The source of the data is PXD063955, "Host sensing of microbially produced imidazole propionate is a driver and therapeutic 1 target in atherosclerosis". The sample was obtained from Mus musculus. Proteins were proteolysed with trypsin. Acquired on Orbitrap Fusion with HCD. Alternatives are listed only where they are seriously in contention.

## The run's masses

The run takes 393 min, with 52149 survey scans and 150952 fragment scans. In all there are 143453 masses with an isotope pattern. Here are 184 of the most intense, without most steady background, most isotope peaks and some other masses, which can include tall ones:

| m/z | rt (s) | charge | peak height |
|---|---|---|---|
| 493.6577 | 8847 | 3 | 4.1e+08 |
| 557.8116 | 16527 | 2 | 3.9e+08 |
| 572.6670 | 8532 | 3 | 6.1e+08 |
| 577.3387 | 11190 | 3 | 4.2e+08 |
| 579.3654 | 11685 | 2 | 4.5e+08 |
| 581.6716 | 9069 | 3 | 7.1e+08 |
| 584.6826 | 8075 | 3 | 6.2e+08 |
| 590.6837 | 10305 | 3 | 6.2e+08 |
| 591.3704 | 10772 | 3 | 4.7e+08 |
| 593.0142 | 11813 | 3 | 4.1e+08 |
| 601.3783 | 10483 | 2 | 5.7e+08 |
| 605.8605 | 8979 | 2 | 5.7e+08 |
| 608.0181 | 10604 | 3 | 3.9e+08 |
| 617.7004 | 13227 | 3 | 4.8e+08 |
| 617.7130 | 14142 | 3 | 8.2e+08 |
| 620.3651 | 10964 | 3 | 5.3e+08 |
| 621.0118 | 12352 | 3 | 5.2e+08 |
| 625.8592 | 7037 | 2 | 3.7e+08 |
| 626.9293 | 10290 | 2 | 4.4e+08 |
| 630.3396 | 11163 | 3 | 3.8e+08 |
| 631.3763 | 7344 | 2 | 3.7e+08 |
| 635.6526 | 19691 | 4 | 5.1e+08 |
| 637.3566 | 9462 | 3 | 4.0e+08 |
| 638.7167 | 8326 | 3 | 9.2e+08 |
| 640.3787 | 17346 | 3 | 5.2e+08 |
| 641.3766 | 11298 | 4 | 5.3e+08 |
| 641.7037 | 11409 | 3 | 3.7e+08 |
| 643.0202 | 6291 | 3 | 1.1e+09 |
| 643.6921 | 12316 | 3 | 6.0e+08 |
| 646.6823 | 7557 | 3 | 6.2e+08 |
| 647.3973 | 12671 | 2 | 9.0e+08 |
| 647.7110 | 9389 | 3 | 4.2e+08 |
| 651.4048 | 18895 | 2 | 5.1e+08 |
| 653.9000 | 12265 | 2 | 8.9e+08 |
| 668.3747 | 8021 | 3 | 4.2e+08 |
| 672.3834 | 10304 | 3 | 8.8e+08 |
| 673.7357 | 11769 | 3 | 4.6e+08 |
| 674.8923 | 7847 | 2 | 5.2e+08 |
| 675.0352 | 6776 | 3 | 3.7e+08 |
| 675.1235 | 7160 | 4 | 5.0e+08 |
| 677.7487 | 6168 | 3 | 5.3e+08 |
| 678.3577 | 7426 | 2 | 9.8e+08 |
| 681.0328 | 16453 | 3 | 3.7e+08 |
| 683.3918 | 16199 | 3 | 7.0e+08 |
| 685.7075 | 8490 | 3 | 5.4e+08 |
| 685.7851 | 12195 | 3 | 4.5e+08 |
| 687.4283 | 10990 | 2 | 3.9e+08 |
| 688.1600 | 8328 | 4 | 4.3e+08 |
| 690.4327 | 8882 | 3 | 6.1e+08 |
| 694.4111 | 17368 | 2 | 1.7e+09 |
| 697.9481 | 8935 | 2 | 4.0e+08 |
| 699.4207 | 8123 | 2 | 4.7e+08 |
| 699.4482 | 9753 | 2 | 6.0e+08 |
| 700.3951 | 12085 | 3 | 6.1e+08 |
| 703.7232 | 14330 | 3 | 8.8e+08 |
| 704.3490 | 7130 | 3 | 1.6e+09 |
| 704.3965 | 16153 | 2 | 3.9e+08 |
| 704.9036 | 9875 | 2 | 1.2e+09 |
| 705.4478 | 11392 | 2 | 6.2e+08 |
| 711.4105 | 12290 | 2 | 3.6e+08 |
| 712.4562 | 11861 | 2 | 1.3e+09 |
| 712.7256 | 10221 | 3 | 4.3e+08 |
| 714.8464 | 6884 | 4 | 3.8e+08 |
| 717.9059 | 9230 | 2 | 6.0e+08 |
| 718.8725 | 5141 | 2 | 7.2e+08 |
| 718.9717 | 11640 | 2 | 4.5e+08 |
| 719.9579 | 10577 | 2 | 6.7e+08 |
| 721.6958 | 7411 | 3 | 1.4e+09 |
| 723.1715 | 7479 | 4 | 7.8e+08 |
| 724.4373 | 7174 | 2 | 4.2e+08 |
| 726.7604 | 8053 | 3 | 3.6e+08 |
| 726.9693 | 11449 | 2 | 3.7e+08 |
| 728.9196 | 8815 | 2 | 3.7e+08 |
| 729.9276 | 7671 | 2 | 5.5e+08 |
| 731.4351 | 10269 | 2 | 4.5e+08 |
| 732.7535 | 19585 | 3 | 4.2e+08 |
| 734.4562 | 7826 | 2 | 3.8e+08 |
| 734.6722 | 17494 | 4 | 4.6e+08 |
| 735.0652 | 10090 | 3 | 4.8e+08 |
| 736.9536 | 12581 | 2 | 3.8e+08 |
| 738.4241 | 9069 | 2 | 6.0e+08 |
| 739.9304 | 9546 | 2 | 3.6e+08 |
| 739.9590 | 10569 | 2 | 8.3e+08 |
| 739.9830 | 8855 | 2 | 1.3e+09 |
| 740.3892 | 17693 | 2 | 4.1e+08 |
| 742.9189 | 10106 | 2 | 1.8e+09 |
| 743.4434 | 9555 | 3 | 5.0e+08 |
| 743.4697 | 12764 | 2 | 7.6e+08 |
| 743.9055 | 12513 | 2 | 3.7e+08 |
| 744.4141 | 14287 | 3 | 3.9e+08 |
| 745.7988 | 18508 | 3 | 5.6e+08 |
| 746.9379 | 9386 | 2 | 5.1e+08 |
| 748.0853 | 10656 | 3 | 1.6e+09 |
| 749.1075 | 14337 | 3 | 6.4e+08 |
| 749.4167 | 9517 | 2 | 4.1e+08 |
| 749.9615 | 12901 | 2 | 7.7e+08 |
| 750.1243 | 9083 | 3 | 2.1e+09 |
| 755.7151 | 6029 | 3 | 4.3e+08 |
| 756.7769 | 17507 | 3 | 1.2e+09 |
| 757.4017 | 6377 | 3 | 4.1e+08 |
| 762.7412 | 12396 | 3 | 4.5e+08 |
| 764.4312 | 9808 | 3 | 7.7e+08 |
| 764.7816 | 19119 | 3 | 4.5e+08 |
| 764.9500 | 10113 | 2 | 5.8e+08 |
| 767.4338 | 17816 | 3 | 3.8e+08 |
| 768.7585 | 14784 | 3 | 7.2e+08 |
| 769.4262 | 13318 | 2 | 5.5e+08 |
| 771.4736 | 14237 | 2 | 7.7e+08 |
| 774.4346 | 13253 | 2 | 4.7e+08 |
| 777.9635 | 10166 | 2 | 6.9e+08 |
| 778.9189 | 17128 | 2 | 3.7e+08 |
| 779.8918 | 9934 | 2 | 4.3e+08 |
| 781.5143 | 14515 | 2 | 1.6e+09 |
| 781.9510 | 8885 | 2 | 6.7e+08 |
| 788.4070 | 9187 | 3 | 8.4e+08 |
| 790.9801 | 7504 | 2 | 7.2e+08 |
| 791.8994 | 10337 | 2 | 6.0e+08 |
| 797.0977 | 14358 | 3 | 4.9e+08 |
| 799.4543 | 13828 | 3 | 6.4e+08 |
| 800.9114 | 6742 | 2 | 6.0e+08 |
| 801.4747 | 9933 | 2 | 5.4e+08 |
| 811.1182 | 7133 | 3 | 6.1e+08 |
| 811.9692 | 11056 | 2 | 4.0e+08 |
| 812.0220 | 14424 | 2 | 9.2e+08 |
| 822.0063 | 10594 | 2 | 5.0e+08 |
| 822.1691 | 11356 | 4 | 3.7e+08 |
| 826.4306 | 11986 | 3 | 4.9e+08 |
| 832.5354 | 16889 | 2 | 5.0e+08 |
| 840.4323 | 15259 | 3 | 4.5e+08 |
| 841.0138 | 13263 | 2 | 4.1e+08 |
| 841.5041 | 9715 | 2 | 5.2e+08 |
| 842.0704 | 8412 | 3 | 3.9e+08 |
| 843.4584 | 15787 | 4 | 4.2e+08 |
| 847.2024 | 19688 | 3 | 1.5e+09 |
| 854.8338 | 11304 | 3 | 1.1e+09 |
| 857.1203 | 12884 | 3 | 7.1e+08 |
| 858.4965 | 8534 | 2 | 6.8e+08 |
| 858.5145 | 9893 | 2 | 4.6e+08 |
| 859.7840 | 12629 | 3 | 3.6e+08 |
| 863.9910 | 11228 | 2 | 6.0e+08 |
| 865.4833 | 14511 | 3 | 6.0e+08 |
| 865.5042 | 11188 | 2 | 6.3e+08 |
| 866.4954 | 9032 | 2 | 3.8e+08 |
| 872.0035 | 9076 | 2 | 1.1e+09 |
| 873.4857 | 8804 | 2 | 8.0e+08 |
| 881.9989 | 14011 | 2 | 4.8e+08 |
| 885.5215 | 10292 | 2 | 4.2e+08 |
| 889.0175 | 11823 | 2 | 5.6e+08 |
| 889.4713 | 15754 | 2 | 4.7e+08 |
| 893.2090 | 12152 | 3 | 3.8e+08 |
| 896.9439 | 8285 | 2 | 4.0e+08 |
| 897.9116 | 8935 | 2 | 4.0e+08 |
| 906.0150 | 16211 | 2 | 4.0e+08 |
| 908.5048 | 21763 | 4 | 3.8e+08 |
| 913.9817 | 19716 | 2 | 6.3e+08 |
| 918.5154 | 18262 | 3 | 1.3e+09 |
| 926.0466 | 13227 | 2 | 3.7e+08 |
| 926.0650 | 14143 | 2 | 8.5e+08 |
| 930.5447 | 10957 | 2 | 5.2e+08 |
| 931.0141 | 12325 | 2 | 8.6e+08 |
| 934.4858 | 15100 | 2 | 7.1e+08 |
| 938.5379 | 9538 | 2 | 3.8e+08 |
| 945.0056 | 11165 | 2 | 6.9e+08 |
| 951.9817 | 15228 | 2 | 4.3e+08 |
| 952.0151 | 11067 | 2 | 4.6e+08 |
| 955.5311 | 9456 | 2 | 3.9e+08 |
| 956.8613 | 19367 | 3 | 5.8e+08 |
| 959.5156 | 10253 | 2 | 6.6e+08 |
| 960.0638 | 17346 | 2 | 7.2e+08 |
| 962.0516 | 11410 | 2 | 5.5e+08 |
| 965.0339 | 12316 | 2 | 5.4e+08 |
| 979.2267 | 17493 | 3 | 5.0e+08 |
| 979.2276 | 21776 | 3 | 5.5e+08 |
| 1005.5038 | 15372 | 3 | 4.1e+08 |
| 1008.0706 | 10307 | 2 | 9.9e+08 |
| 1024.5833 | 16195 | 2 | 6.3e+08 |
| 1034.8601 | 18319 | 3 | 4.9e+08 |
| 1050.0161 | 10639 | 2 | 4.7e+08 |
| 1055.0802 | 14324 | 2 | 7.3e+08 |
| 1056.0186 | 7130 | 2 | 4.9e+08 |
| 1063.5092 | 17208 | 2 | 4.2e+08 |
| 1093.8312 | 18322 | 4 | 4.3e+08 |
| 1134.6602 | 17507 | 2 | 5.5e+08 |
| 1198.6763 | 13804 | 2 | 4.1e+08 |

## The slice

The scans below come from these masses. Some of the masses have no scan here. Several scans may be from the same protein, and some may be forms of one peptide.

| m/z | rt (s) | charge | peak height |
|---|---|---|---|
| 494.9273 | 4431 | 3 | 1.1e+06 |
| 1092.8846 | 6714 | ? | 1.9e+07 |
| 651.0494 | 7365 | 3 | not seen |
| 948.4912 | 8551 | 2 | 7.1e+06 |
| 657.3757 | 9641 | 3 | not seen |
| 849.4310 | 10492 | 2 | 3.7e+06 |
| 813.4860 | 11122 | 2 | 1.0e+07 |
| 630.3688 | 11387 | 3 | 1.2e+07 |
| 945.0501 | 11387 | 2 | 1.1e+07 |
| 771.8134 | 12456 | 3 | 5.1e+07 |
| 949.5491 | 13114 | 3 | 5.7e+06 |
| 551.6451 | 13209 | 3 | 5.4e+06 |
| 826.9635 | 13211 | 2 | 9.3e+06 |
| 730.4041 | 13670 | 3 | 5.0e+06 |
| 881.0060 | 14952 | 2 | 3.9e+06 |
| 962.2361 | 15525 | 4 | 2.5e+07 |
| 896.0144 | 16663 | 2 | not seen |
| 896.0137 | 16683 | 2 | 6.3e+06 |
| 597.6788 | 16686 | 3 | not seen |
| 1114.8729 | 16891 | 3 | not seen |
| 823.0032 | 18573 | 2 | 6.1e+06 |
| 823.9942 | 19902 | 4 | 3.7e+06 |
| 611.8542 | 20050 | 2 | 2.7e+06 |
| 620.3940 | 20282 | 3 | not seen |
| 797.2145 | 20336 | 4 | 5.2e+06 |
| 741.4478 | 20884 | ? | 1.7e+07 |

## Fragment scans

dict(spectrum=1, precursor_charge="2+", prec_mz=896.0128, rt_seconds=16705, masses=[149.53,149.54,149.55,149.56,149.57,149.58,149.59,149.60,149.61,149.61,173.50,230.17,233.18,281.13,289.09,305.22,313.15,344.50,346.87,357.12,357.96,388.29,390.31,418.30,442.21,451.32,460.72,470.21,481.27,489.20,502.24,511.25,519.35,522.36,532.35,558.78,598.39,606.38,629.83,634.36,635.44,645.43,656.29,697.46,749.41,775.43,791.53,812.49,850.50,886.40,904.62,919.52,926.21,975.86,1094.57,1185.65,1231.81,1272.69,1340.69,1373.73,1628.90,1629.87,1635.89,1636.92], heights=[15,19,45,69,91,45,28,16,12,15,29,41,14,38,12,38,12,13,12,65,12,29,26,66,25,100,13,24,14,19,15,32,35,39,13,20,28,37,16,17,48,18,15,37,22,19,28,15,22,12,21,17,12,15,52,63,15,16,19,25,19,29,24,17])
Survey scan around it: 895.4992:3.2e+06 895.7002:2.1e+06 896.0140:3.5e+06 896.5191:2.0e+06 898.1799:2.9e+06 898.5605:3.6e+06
Rank 1: (+304.21)-LTSPFEDVFK(+304.21)
Conf.: near certain, 99%
Alternatives: n/a
Labelled peaks: 451.32 = y1; 598.39 = y2; 697.46 = y3; 812.49 = y4; 1185.65 = y7; 1272.69 = y8; 1373.73 = y9; 418.30 = b1; 519.35 = b2; 606.38 = b3; 850.50 = b5; 1094.57 = b7; 390.31 = a1; 489.20 = int(PFED); 305.22 = whole tag

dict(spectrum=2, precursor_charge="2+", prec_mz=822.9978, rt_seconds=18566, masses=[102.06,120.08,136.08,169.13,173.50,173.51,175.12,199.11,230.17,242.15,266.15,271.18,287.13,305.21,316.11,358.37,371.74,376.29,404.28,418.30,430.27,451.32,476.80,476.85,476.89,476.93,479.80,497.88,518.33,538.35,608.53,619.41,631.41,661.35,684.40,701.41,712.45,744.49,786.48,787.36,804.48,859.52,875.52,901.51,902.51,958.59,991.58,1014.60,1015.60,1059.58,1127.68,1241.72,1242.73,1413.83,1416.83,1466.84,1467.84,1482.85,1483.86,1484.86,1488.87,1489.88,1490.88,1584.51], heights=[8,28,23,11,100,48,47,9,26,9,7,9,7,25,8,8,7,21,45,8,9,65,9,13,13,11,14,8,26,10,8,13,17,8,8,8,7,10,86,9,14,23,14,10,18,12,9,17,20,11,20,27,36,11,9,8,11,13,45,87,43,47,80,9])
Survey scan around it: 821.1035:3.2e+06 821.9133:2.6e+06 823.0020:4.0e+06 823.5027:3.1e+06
Rank 1: (+304.21)-VNILDVASGALLR
Conf.: very likely, 90%
Alternatives: n/a
Labelled peaks: 175.12 = y1; 786.48 = y8; 901.51 = y9; 1014.60 = y10; 1127.68 = y11; 1241.72 = y12; 404.28 = b1; 518.33 = b2; 631.41 = b3; 744.49 = b4; 859.52 = b5; 958.59 = b6; 271.18 = y2-NH3; 376.29 = a1; 242.15 = int(GAL); 287.13 = int(ASGA); 305.21 = whole tag; 1015.60 = y10 isotope; 1242.73 = y12 isotope

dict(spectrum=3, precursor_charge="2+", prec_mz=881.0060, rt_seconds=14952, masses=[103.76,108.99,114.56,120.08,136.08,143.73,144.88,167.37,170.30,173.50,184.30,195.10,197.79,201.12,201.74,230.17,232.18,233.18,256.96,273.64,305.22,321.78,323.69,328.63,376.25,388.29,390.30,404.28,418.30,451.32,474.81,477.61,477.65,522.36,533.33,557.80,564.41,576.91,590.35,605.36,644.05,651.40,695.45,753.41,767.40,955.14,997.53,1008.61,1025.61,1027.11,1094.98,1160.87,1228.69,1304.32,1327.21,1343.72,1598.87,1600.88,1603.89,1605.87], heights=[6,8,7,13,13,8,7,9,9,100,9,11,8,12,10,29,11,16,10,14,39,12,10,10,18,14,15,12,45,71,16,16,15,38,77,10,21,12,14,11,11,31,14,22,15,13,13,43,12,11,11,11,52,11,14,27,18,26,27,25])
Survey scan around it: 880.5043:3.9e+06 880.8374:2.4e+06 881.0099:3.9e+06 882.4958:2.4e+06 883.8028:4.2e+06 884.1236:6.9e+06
Rank 1: (+304.21)-LN(+0.98)GYPFLEAK(+304.21)
Conf.: near certain, 99%
Alternatives: n/a
Labelled peaks: 451.32 = y1; 522.36 = y2; 651.40 = y3; 1008.61 = y6; 1228.69 = y8; 1343.72 = y9; 418.30 = b1; 533.33 = b2; 590.35 = b3; 753.41 = b4; 997.53 = b6; 390.30 = a1; 120.08 = imm F; 136.08 = imm Y; 305.22 = whole tag

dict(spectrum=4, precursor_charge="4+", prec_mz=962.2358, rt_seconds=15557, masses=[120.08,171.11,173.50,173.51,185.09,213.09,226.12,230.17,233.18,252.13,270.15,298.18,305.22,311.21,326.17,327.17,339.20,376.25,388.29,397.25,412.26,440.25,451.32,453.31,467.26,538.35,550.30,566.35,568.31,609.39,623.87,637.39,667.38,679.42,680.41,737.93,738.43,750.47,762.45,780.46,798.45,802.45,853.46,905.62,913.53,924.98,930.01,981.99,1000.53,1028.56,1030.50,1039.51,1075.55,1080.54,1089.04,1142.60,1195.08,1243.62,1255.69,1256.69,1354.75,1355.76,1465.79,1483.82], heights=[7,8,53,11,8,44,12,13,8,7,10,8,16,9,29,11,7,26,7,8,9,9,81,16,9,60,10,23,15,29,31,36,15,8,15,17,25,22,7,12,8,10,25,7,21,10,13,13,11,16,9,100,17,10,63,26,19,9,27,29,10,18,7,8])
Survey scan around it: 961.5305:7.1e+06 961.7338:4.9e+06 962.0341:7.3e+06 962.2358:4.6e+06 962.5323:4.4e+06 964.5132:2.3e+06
Rank 1: not identified

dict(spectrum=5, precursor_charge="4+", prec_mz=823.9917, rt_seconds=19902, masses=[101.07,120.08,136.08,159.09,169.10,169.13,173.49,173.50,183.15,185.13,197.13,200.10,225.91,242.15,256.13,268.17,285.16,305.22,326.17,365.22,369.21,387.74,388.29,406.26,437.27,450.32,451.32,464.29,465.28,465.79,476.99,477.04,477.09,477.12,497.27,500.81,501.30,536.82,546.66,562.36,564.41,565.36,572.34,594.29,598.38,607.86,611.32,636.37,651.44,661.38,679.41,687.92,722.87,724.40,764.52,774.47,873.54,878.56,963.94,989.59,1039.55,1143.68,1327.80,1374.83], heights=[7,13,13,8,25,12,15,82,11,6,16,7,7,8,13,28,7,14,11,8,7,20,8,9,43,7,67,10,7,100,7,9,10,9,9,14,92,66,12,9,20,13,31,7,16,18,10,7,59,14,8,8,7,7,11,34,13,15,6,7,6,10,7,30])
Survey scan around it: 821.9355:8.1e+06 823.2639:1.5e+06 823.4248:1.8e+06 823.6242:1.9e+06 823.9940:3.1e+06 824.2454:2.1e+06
Rank 1: (+304.21)-TPTGLVGAAAALQPVPAVPSALQNISLK(+304.21)
Conf.: very likely, 90%
Alternatives: n/a
Labelled peaks: 451.32 = y1; 564.41 = y2; 651.44 = y3; 764.52 = y4; 878.56 = y5; 1374.83 = y10; 687.92 = y10++; 406.26 = b1; 661.38 = b4; 774.47 = b5; 873.54 = b6; 1143.68 = b10; 1327.80 = b12; 989.59 = y6-NH3; 679.41 = y10-NH3++; 200.10 = int(GAA); 256.13 = int(PTG); 268.17 = int(VPA); 285.16 = int(AAAA); 365.22 = int(PVPA); 369.21 = int(PTGL); 464.29 = int(PVPAV); 497.27 = int(PSALQ); 611.32 = int(PSALQN); 101.07 = imm Q; 305.22 = whole tag

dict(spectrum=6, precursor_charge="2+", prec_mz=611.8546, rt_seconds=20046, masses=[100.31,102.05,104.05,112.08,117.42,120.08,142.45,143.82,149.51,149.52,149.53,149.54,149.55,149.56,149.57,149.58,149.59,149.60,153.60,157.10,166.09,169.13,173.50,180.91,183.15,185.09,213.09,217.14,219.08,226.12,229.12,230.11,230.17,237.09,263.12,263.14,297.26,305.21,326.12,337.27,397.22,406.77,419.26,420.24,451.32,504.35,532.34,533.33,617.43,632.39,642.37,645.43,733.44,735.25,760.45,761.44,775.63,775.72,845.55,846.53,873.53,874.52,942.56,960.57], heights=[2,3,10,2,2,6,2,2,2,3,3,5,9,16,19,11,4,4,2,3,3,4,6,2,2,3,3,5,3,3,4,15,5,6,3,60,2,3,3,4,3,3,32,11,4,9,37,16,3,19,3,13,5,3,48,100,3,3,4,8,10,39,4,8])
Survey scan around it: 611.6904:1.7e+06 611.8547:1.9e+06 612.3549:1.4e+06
Rank 1: (+304.21)-NILDLSPF
Conf.: near certain, 99%
Alternatives: n/a
Labelled peaks: 166.09 = y1; 263.14 = y2; 419.26 = b1; 532.34 = b2; 645.43 = b3; 760.45 = b4; 873.53 = b5; 960.57 = b6; 942.56 = b6-H2O; 504.35 = a2; 617.43 = a3; 120.08 = imm F; 305.21 = whole tag

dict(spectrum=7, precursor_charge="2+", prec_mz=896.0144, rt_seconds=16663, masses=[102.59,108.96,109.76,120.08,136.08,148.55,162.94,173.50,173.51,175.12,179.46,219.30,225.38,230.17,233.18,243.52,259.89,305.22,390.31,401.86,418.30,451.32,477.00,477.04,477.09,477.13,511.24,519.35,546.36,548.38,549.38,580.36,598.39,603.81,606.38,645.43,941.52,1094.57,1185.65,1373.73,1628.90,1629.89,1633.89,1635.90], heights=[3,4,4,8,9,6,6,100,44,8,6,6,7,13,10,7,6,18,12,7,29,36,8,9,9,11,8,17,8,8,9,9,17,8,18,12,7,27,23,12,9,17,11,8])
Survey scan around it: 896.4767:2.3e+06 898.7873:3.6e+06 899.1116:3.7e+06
Same precursor as scan 1. Recurring here: scan 1's b1, b2, b3, b7, y1, y2, y7 and y9.
Rank 1: (+304.21)-LTSPFEDVFK(+304.21)
Conf.: near certain, 99%
Alternatives: n/a
Labelled peaks: 451.32 = y1; 598.39 = y2; 941.52 = y5; 1185.65 = y7; 1373.73 = y9; 418.30 = b1; 519.35 = b2; 606.38 = b3; 1094.57 = b7; 390.31 = a1; 120.08 = imm F; 305.22 = whole tag

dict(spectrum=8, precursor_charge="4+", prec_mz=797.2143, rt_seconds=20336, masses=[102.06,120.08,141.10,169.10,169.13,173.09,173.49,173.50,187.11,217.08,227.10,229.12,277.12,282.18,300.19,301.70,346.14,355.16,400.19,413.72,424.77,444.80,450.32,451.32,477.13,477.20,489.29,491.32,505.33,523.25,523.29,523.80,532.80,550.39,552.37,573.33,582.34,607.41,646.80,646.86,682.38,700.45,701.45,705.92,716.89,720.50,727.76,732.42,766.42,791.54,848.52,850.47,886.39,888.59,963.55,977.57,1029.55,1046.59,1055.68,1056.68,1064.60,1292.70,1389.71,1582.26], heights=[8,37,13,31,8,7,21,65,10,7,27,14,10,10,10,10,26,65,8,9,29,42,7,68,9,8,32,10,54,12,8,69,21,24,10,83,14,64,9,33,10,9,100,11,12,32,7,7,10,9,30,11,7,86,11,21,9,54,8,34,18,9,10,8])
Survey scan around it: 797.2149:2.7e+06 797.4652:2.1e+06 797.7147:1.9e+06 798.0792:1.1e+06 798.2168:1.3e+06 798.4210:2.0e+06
Rank 1: (+304.21)-TVPVFESVEASVLLPEQPAPALGVK(+304.21)
Conf.: near certain, 99%
Alternatives: n/a
Labelled peaks: 451.32 = y1; 550.39 = y2; 607.41 = y3; 720.50 = y4; 791.54 = y5; 888.59 = y6; 444.80 = y6++; 1056.68 = y8; 705.92 = y11++; 505.33 = b2; 701.45 = b4; 848.52 = b5; 977.57 = b6; 1064.60 = b7; 1292.70 = b9; 1046.59 = b7-H2O; 141.10 = int(PA-CO); 169.10 = int(PA); 187.11 = int(SV); 217.08 = int(ES); 227.10 = int(PE); 229.12 = int(VE); 277.12 = int(FE); 282.18 = int(PAL); 300.19 = int(SVL); 355.16 = int(PEQ); 523.25 = int(PEQPA); 102.06 = imm E; 120.08 = imm F

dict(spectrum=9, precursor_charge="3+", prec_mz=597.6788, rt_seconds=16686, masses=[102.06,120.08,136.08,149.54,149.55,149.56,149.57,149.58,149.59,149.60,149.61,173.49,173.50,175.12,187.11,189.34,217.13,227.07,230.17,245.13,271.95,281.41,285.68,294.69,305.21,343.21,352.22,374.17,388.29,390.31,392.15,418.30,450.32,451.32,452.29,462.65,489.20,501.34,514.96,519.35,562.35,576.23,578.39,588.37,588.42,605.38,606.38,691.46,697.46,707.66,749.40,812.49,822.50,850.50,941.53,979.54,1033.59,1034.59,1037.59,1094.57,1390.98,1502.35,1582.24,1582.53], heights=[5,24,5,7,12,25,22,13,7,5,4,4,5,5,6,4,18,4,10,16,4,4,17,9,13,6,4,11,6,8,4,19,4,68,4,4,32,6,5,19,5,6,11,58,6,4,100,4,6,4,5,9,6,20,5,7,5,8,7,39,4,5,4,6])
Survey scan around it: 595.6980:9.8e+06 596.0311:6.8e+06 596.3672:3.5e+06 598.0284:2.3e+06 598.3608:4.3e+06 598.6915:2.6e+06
Same neutral mass as scan 7, in a different charge state and at about the same time. Shared peaks include that scan's b1, b2, b3, b7, y1 and y5.
Rank 1: (+304.21)-LTSPFEDVFK(+304.21)
Conf.: near certain, 99%
Alternatives: n/a
Labelled peaks: 451.32 = y1; 697.46 = y3; 812.49 = y4; 941.53 = y5; 418.30 = b1; 519.35 = b2; 606.38 = b3; 850.50 = b5; 979.54 = b6; 1094.57 = b7; 501.34 = b2-H2O; 588.37 = b3-H2O; 390.31 = a1; 578.39 = a3; 822.50 = a5; 217.13 = int(PF-CO); 245.13 = int(PF); 374.17 = int(PFE); 392.15 = int(FED); 489.20 = int(PFED); 102.06 = imm E; 120.08 = imm F; 305.21 = whole tag

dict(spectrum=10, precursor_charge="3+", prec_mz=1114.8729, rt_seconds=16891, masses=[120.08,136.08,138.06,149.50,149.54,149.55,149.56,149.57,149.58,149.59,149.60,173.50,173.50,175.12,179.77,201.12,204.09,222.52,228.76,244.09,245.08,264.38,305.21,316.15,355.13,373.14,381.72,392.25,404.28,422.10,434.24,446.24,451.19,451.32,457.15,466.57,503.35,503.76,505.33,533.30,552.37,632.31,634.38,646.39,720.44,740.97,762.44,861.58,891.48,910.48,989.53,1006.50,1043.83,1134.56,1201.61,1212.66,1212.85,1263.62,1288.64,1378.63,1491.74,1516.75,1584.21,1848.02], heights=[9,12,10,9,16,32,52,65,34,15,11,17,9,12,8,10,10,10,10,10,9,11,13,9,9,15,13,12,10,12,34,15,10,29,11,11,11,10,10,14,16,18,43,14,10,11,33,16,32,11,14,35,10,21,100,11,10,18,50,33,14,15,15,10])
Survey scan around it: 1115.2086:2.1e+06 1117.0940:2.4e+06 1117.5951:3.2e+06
Rank 1: (+304.21)-SLEQEDQEDITSFDLSPDDEVLVTASR
Conf.: near certain, 99%
Alternatives: n/a
Labelled peaks: 175.12 = y1; 434.24 = y4; 533.30 = y5; 646.39 = y6; 989.53 = y9; 1201.61 = y11; 1288.64 = y12; 1516.75 = y14; 392.25 = b1; 505.33 = b2; 634.38 = b3; 762.44 = b4; 891.48 = b5; 1006.50 = b6; 1134.56 = b7; 1378.63 = b9; 201.12 = int(LS); 244.09 = int(DQ); 245.08 = int(ED); 316.15 = int(DLS); 355.13 = int(QED-H2O); 373.14 = int(QED); 451.19 = int(TSFD); 120.08 = imm F; 305.21 = whole tag

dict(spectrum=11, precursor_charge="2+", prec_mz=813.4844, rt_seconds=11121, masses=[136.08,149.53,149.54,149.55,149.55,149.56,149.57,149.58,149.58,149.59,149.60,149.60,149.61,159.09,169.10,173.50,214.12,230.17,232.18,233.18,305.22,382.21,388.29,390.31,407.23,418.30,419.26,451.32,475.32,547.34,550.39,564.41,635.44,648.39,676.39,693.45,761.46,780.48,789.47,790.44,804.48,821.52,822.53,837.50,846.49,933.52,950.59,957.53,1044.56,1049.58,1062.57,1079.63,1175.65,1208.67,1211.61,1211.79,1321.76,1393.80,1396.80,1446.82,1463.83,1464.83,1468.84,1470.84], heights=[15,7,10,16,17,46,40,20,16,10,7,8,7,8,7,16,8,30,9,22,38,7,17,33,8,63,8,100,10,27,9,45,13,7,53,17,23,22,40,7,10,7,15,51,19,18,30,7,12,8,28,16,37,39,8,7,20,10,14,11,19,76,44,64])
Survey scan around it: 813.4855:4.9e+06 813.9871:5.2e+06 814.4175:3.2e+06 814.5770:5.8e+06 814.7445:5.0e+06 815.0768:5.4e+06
Rank 1: (+304.21)-IEELGSELK(+304.21)
Conf.: near certain, 99%
Alternatives: n/a
Labelled peaks: 451.32 = y1; 564.41 = y2; 693.45 = y3; 780.48 = y4; 837.50 = y5; 419.26 = y5++; 950.59 = y6; 1079.63 = y7; 1208.67 = y8; 418.30 = b1; 547.34 = b2; 676.39 = b3; 789.47 = b4; 846.49 = b5; 933.52 = b6; 1062.57 = b7; 1175.65 = b8; 1044.56 = b7-H2O; 390.31 = a1; 648.39 = a3; 804.48 = prec-H2O++; 305.22 = whole tag

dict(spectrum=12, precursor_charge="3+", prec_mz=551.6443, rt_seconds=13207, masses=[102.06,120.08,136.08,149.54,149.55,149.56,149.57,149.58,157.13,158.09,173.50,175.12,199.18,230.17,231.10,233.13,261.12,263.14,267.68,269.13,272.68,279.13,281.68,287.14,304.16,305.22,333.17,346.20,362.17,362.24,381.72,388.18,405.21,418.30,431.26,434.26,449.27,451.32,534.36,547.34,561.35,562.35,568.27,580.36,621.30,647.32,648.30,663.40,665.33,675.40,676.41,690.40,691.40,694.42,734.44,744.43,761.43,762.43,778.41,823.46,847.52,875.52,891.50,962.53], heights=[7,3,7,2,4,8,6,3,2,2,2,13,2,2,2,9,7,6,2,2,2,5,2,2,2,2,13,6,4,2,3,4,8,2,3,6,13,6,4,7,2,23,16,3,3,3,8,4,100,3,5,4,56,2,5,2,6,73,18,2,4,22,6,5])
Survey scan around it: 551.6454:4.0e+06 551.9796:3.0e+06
Rank 1: (+304.21)-GSLEALLPYTER
Conf.: near certain, 99%
Alternatives: n/a
Labelled peaks: 175.12 = y1; 304.16 = y2; 405.21 = y3; 568.27 = y4; 665.33 = y5; 333.17 = y5++; 778.41 = y6; 891.50 = y7; 962.53 = y8; 362.24 = b1; 449.27 = b2; 562.35 = b3; 691.40 = b4; 762.43 = b5; 875.52 = b6; 158.09 = y1-NH3; 287.14 = y2-NH3; 388.18 = y3-NH3; 647.32 = y5-H2O; 648.30 = y5-NH3; 431.26 = b2-H2O; 744.43 = b5-H2O; 534.36 = a3; 663.40 = a4; 734.44 = a5; 847.52 = a6; 231.10 = int(TE); 233.13 = int(PY-CO); 261.12 = int(PY); 362.17 = int(PYT); 102.06 = imm E; 136.08 = imm Y; 305.22 = whole tag

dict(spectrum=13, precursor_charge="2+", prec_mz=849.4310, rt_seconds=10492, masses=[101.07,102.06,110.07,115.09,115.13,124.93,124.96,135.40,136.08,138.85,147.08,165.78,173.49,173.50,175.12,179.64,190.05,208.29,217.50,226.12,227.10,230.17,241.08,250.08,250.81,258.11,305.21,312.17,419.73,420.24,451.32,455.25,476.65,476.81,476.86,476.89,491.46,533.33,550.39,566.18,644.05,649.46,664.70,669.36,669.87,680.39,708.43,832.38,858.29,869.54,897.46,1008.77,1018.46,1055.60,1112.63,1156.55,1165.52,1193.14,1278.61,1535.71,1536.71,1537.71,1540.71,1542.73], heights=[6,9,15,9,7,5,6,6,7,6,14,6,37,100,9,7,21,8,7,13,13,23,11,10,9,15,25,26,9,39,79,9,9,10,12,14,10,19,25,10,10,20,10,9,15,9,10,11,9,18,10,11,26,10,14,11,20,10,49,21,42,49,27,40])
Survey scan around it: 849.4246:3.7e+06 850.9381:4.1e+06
Rank 1: (+304.21)-DIFGC(+57.02)VC(+57.02)VNPGR
Conf.: very likely, 90%
Alternatives: n/a
Labelled peaks: 175.12 = y1; 1018.46 = y9; 1165.52 = y10; 1278.61 = y11; 420.24 = b1; 533.33 = b2; 680.39 = b3; 897.46 = b5; 1156.55 = b7; 312.17 = y3-NH3; 305.21 = whole tag

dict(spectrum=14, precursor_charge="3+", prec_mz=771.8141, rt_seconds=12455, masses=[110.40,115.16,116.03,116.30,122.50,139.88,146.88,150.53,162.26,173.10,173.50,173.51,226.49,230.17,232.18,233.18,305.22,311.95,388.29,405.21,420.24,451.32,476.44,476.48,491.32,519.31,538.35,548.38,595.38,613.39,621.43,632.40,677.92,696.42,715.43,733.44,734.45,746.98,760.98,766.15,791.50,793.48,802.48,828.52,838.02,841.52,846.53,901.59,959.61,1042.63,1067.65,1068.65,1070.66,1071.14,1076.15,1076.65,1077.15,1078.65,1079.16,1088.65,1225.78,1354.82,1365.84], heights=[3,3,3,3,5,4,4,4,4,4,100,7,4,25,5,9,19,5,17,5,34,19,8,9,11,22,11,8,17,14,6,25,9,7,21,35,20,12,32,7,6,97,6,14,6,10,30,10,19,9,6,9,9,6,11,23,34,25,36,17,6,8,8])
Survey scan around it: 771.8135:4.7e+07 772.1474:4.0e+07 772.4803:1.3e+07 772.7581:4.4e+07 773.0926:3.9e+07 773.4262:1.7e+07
Rank 1: (+304.21)-DLIISIEN(+0.98)ARK(+304.21)K(+304.21)
Conf.: long shot, 25%
Alternatives: (+304.21)-DLISIIEN(+0.98)ARK(+304.21)K(+304.21) [long shot, 5%]
Labelled peaks, assuming the first: 451.32 = y1; 1225.78 = y5; 613.39 = y5++; 1354.82 = y6; 677.92 = y6++; 734.45 = y7++; 420.24 = b1; 846.53 = b5; 959.61 = b6; 1088.65 = b7; 828.52 = b5-H2O; 1070.66 = b7-H2O; 766.15 = prec-NH3+++; 305.22 = whole tag

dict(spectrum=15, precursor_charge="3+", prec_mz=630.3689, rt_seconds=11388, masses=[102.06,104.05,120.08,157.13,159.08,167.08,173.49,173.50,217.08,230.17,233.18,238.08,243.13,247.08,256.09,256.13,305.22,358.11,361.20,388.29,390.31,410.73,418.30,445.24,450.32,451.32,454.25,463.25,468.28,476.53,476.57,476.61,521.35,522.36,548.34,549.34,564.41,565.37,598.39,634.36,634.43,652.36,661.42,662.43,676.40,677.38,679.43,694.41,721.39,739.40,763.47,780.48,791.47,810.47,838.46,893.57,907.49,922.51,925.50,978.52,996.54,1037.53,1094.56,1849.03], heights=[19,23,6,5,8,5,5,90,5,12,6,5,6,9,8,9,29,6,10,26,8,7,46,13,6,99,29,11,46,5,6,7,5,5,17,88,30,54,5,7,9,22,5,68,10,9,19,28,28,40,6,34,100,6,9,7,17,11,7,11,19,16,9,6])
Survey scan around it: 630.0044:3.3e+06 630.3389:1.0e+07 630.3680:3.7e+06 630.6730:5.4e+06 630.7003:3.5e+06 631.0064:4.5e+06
Rank 1: (+304.21)-YPSSVSAITDIK(+304.21)
Conf.: near certain, 99%
Alternatives: n/a
Labelled peaks: 451.32 = y1; 564.41 = y2; 679.43 = y3; 780.48 = y4; 893.57 = y5; 468.28 = b1; 652.36 = b3; 739.40 = b4; 838.46 = b5; 925.50 = b6; 996.54 = b7; 661.42 = y3-H2O; 634.36 = b3-H2O; 721.39 = b4-H2O; 907.49 = b6-H2O; 978.52 = b7-H2O; 810.47 = a5; 305.22 = whole tag
Apparently also in the isolation window: (+304.21)-LMIEMDGTENK(+304.21)/3 at m/z 630.34, with 549.34 = b2; 565.37 = y2; 662.43 = b3; 694.41 = y3; 791.47 = b4; 922.51 = b5; 1037.53 = b6; 1094.56 = b7

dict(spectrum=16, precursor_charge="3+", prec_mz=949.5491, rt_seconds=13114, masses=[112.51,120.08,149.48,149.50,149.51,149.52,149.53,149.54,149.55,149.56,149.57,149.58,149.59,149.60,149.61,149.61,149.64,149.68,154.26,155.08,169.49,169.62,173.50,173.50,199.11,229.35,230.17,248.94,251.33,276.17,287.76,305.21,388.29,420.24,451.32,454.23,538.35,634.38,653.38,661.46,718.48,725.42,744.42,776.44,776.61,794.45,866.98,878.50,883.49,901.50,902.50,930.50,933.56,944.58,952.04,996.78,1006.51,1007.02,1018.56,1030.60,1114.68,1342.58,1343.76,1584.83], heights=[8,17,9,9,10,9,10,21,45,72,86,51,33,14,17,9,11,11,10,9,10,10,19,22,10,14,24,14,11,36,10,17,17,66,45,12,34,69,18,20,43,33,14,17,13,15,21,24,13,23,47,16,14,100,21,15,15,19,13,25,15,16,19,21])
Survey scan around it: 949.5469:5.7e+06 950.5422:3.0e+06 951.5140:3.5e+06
Rank 1: (+304.21)-DPLNWSK(+304.21)PGEAVPEGPLK(+304.21)
Conf.: near certain, 99%
Alternatives: n/a
Labelled peaks: 451.32 = y1; 661.46 = y3; 718.48 = y4; 944.58 = y6; 1114.68 = y8; 420.24 = b1; 744.42 = b4; 930.50 = b5; 725.42 = b7++; 866.98 = b10++; 902.50 = b11++; 952.04 = b12++; 454.23 = int(PGEAV); 1030.60 = int(PLNWSK(+304.21)); 305.21 = whole tag

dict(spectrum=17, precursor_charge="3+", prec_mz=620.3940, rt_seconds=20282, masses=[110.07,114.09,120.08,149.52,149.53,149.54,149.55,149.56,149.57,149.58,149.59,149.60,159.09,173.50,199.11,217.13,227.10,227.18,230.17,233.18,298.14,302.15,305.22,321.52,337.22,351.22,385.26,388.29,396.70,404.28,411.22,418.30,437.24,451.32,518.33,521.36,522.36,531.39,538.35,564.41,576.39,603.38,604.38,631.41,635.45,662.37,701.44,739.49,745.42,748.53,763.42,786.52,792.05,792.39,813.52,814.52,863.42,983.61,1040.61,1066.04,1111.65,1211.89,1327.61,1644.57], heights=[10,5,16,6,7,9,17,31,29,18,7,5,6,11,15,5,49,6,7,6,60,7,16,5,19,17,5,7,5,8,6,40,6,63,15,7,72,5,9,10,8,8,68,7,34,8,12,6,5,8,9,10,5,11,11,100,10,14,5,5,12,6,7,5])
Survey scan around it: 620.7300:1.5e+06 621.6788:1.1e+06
Rank 1: (+304.21)-LWPLPEALLAK(+304.21)
Conf.: near certain, 99%
Alternatives: n/a
Labelled peaks: 451.32 = y1; 522.36 = y2; 635.45 = y3; 748.53 = y4; 418.30 = b1; 604.38 = b2; 701.44 = b3; 814.52 = b4; 1040.61 = b6; 1111.65 = b7; 576.39 = a2; 786.52 = a4; 199.11 = int(PE-CO); 227.10 = int(PE); 227.18 = int(LL); 298.14 = int(PEA); 411.22 = int(LPEA); 437.24 = int(PLPE); 159.09 = imm W; 305.22 = whole tag

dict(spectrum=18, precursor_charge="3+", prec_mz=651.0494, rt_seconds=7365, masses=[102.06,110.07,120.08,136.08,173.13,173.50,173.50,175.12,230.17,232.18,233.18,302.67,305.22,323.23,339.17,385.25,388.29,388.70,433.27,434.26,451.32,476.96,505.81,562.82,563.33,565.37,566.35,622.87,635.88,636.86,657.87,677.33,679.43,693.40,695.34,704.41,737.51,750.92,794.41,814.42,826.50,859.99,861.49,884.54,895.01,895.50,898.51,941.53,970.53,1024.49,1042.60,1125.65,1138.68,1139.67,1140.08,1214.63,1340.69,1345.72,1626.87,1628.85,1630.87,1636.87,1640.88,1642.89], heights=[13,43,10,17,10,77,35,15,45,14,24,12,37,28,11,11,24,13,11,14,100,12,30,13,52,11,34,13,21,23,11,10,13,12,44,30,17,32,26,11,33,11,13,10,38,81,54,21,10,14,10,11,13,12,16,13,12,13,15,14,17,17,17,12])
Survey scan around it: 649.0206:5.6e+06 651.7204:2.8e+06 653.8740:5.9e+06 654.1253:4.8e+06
Rank 1: (+304.21)-K(+304.21)SADDFIDK(+304.21)
Conf.: near certain, 99%
Alternatives: n/a
Labelled peaks: 451.32 = y1; 566.35 = y2; 679.43 = y3; 826.50 = y4; 941.53 = y5; 1214.63 = y8; 737.51 = b1; 505.81 = b4++; 1125.65 = b5; 563.33 = b5++; 636.86 = b6++; 693.40 = b7++; 750.92 = b8++; 120.08 = imm F; 305.22 = whole tag

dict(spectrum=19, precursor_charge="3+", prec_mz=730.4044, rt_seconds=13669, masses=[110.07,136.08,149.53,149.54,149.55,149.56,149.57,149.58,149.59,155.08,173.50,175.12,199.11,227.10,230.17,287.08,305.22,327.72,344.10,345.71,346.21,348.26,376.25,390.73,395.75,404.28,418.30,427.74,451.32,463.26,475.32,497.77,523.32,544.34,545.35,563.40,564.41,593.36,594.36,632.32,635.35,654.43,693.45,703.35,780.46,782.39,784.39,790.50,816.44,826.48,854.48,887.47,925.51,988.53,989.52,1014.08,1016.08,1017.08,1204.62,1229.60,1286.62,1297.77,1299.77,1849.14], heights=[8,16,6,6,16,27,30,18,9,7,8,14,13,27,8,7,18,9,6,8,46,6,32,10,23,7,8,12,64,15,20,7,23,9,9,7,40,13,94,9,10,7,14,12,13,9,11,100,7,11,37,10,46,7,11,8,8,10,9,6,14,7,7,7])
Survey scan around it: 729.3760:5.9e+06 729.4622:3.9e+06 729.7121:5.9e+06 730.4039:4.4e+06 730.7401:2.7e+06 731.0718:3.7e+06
Rank 1: (+304.21)-AFAPYAC(+57.02)GSGIPEIK(+304.21)
Conf.: near certain, 99%
Alternatives: n/a
Labelled peaks: 451.32 = y1; 564.41 = y2; 693.45 = y3; 790.50 = y4; 395.75 = y4++; 376.25 = b1; 523.32 = b2; 594.36 = b3; 854.48 = b5; 925.51 = b6; 1229.60 = b9; 1286.62 = b10; 348.26 = a1; 826.48 = a5; 199.11 = int(PE-CO); 227.10 = int(PE); 136.08 = imm Y; 305.22 = whole tag
Apparently also in the isolation window: (+304.21)-AVC(+57.02)M(+15.99)LSNTTAIAEAWAR/3 at m/z 729.04, with 175.12 = y1; 475.32 = b2; 632.32 = y5; 635.35 = b3; 703.35 = y6; 782.39 = b4; 816.44 = y7; 887.47 = y8; 988.53 = y9

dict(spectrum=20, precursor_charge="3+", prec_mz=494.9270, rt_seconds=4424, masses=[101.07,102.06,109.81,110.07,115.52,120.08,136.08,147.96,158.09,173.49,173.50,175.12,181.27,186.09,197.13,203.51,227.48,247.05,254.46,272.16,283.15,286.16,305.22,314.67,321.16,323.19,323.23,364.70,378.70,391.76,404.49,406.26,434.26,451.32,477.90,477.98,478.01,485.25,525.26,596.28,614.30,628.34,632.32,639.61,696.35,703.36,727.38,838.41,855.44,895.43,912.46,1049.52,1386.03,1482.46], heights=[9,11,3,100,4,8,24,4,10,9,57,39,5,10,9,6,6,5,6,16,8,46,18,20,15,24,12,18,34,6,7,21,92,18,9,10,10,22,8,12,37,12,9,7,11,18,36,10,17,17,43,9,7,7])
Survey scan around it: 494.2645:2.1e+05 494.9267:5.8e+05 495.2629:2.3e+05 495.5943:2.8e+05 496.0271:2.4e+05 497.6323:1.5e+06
Rank 1: (+304.21)-EHGQIEFYR
Conf.: near certain, 99%
Alternatives: n/a
Labelled peaks: 175.12 = y1; 485.25 = y3; 614.30 = y4; 727.38 = y5; 855.44 = y6; 912.46 = y7; 1049.52 = y8; 525.26 = y8++; 434.26 = b1; 286.16 = b2++; 628.34 = b3; 314.67 = b3++; 378.70 = b4++; 158.09 = y1-NH3; 321.16 = y2-NH3; 596.28 = y4-H2O; 838.41 = y6-NH3; 895.43 = y7-NH3; 406.26 = a1; 186.09 = int(GQ); 101.07 = imm Q; 102.06 = imm E; 110.07 = imm H; 120.08 = imm F; 136.08 = imm Y; 305.22 = whole tag

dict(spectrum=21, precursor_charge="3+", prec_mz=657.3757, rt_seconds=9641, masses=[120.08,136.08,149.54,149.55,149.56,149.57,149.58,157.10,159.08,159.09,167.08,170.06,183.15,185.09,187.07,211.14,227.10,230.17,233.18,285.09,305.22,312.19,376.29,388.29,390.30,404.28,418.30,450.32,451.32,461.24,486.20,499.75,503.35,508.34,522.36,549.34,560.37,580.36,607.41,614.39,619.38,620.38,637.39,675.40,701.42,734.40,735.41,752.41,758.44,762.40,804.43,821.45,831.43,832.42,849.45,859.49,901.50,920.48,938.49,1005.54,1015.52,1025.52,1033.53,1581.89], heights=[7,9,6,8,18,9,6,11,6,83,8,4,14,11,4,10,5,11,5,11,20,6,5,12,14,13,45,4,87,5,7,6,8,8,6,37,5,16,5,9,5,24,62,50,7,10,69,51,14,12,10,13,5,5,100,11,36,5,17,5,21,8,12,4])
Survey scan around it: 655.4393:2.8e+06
Rank 1: (+304.21)-VVGDPEPLTGSYK(+304.21)
Conf.: near certain, 99%
Alternatives: n/a
Labelled peaks: 451.32 = y1; 614.39 = y2; 701.42 = y3; 758.44 = y4; 859.49 = y5; 404.28 = b1; 503.35 = b2; 560.37 = b3; 675.40 = b4; 901.50 = b6; 376.29 = a1; 312.19 = int(PLT); 136.08 = imm Y; 305.22 = whole tag
Apparently also in the isolation window: (+304.21)-IMADNPSWDGEK(+304.21)/3 at m/z 657.68, with 549.34 = b2; 580.36 = y2; 620.38 = b3; 637.39 = y3; 735.41 = b4; 752.41 = y4; 849.45 = b5; 938.49 = y5; 1025.52 = y6; 1033.53 = b7

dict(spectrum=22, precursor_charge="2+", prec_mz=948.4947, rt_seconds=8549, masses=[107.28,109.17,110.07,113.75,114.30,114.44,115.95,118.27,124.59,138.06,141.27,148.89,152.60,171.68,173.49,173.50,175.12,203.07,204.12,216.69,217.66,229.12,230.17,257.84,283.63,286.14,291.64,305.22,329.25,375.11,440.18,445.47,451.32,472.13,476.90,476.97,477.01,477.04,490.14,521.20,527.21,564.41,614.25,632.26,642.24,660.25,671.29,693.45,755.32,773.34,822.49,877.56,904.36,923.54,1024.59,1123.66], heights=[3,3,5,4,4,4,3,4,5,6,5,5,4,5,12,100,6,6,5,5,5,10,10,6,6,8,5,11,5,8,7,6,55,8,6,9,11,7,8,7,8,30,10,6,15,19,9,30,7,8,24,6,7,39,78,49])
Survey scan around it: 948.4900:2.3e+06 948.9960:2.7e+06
Rank 1: IDSDGDGLVTTEELK(+304.21)
Conf.: near certain, 99%
Alternatives: n/a
Labelled peaks: 451.32 = y1; 564.41 = y2; 693.45 = y3; 822.49 = y4; 923.54 = y5; 1024.59 = y6; 1123.66 = y7; 229.12 = b2; 660.25 = b7; 773.34 = b8; 642.24 = b7-H2O; 755.32 = b8-H2O; 632.26 = a7; 203.07 = int(DS); 286.14 = int(DGL); 375.11 = int(DSDG); 305.22 = whole tag

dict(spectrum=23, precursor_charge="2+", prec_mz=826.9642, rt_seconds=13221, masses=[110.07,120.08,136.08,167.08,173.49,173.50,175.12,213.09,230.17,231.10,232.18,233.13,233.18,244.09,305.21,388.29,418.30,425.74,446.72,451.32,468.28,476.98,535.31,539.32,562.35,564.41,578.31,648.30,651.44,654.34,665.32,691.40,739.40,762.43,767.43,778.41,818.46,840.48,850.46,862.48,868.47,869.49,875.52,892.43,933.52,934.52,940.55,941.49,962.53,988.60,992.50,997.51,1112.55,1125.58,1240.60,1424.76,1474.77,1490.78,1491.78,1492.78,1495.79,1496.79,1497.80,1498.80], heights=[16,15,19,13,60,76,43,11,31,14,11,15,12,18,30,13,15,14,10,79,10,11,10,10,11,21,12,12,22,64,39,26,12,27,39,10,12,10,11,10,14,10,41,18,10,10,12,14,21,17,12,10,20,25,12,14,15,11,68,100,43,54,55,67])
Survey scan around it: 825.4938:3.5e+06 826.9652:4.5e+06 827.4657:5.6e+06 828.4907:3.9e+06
The same neutral mass as scan 12, in a different charge state and at about the same time. Shared peaks include scan 12's b3, b4, b5, b6, y1, y5, y6 and y8.
Rank 1: (+304.21)-GSLEALLPYTER
Conf.: near certain, 99%
Alternatives: n/a
Labelled peaks: 175.12 = y1; 665.32 = y5; 778.41 = y6; 962.53 = y8; 562.35 = b3; 691.40 = b4; 762.43 = b5; 875.52 = b6; 988.60 = b7; 648.30 = y5-NH3; 136.08 = imm Y; 305.21 = whole tag

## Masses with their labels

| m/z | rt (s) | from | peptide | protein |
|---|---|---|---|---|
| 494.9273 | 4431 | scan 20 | (+304.21)-EHGQIEFYR | Vps36 |
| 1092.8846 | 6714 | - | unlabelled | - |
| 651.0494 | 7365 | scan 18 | (+304.21)-K(+304.21)SADDFIDK(+304.21) | Nckap1 |
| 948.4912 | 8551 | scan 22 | IDSDGDGLVTTEELK(+304.21) | Rcn1 |
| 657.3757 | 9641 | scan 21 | (+304.21)-VVGDPEPLTGSYK(+304.21) | Pola2 |
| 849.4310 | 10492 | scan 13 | (+304.21)-DIFGC(+57.02)VC(+57.02)VNPGR | Pola2 |
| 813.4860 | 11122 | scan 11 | (+304.21)-IEELGSELK(+304.21) | Pola2 |
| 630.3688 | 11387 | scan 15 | (+304.21)-YPSSVSAITDIK(+304.21) | Armc8 |
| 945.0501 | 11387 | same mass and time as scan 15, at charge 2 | (+304.21)-YPSSVSAITDIK(+304.21) | Armc8 |
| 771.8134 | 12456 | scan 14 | (+304.21)-DLIISIEN(+0.98)ARK(+304.21)K(+304.21) (only a guess) | Clcn5, if the peptide is right |
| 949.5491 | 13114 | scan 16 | (+304.21)-DPLNWSK(+304.21)PGEAVPEGPLK(+304.21) | Elp5 |
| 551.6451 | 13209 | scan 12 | (+304.21)-GSLEALLPYTER | Tbl3 |
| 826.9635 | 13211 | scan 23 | (+304.21)-GSLEALLPYTER | Tbl3 |
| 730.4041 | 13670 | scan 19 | (+304.21)-AFAPYAC(+57.02)GSGIPEIK(+304.21) | Clcn5 |
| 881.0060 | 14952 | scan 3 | (+304.21)-LN(+0.98)GYPFLEAK(+304.21) | Clcn5 |
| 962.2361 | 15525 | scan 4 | unlabelled | - |
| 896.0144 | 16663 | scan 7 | (+304.21)-LTSPFEDVFK(+304.21) | Pola2 |
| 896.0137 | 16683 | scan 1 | (+304.21)-LTSPFEDVFK(+304.21) | Pola2 |
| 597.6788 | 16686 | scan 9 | (+304.21)-LTSPFEDVFK(+304.21) | Pola2 |
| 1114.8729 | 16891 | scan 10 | (+304.21)-SLEQEDQEDITSFDLSPDDEVLVTASR | Tbl3 |
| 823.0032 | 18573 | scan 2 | (+304.21)-VNILDVASGALLR | Tbl3 |
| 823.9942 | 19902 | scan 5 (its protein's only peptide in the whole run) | (+304.21)-TPTGLVGAAAALQPVPAVPSALQNISLK(+304.21) | Tbc1d2 (rests on one peptide) |
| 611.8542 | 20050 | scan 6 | (+304.21)-NILDLSPF | Clcn5 |
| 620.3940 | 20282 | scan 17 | (+304.21)-LWPLPEALLAK(+304.21) | Tbl3 |
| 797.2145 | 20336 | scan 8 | (+304.21)-TVPVFESVEASVLLPEQPAPALGVK(+304.21) | Tbl3 |
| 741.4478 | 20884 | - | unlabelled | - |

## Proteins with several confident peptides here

- Scans 1, 7, 9, 11, 13 and 21: 4 peptides of DNA polymerase alpha subunit B (Pola2, P33611). These scans cover residues 195-207, 224-232, 394-403 and 550-561 of its 600 residues.
- Scans 2, 8, 10, 12, 17 and 23: 5 peptides of Transducin beta-like protein 3 (Tbl3, Q8C4J7). These scans cover residues 47-86, 232-256, 448-458 and 755-766 of its 801 residues.
- Scans 3, 6 and 19: 3 peptides of H(+)/Cl(-) exchange transporter 5 (Clcn5, Q9WVD4). These scans cover residues 230-244, 634-643 and 751-758 of its 816 residues. Scan 14 may belong here too.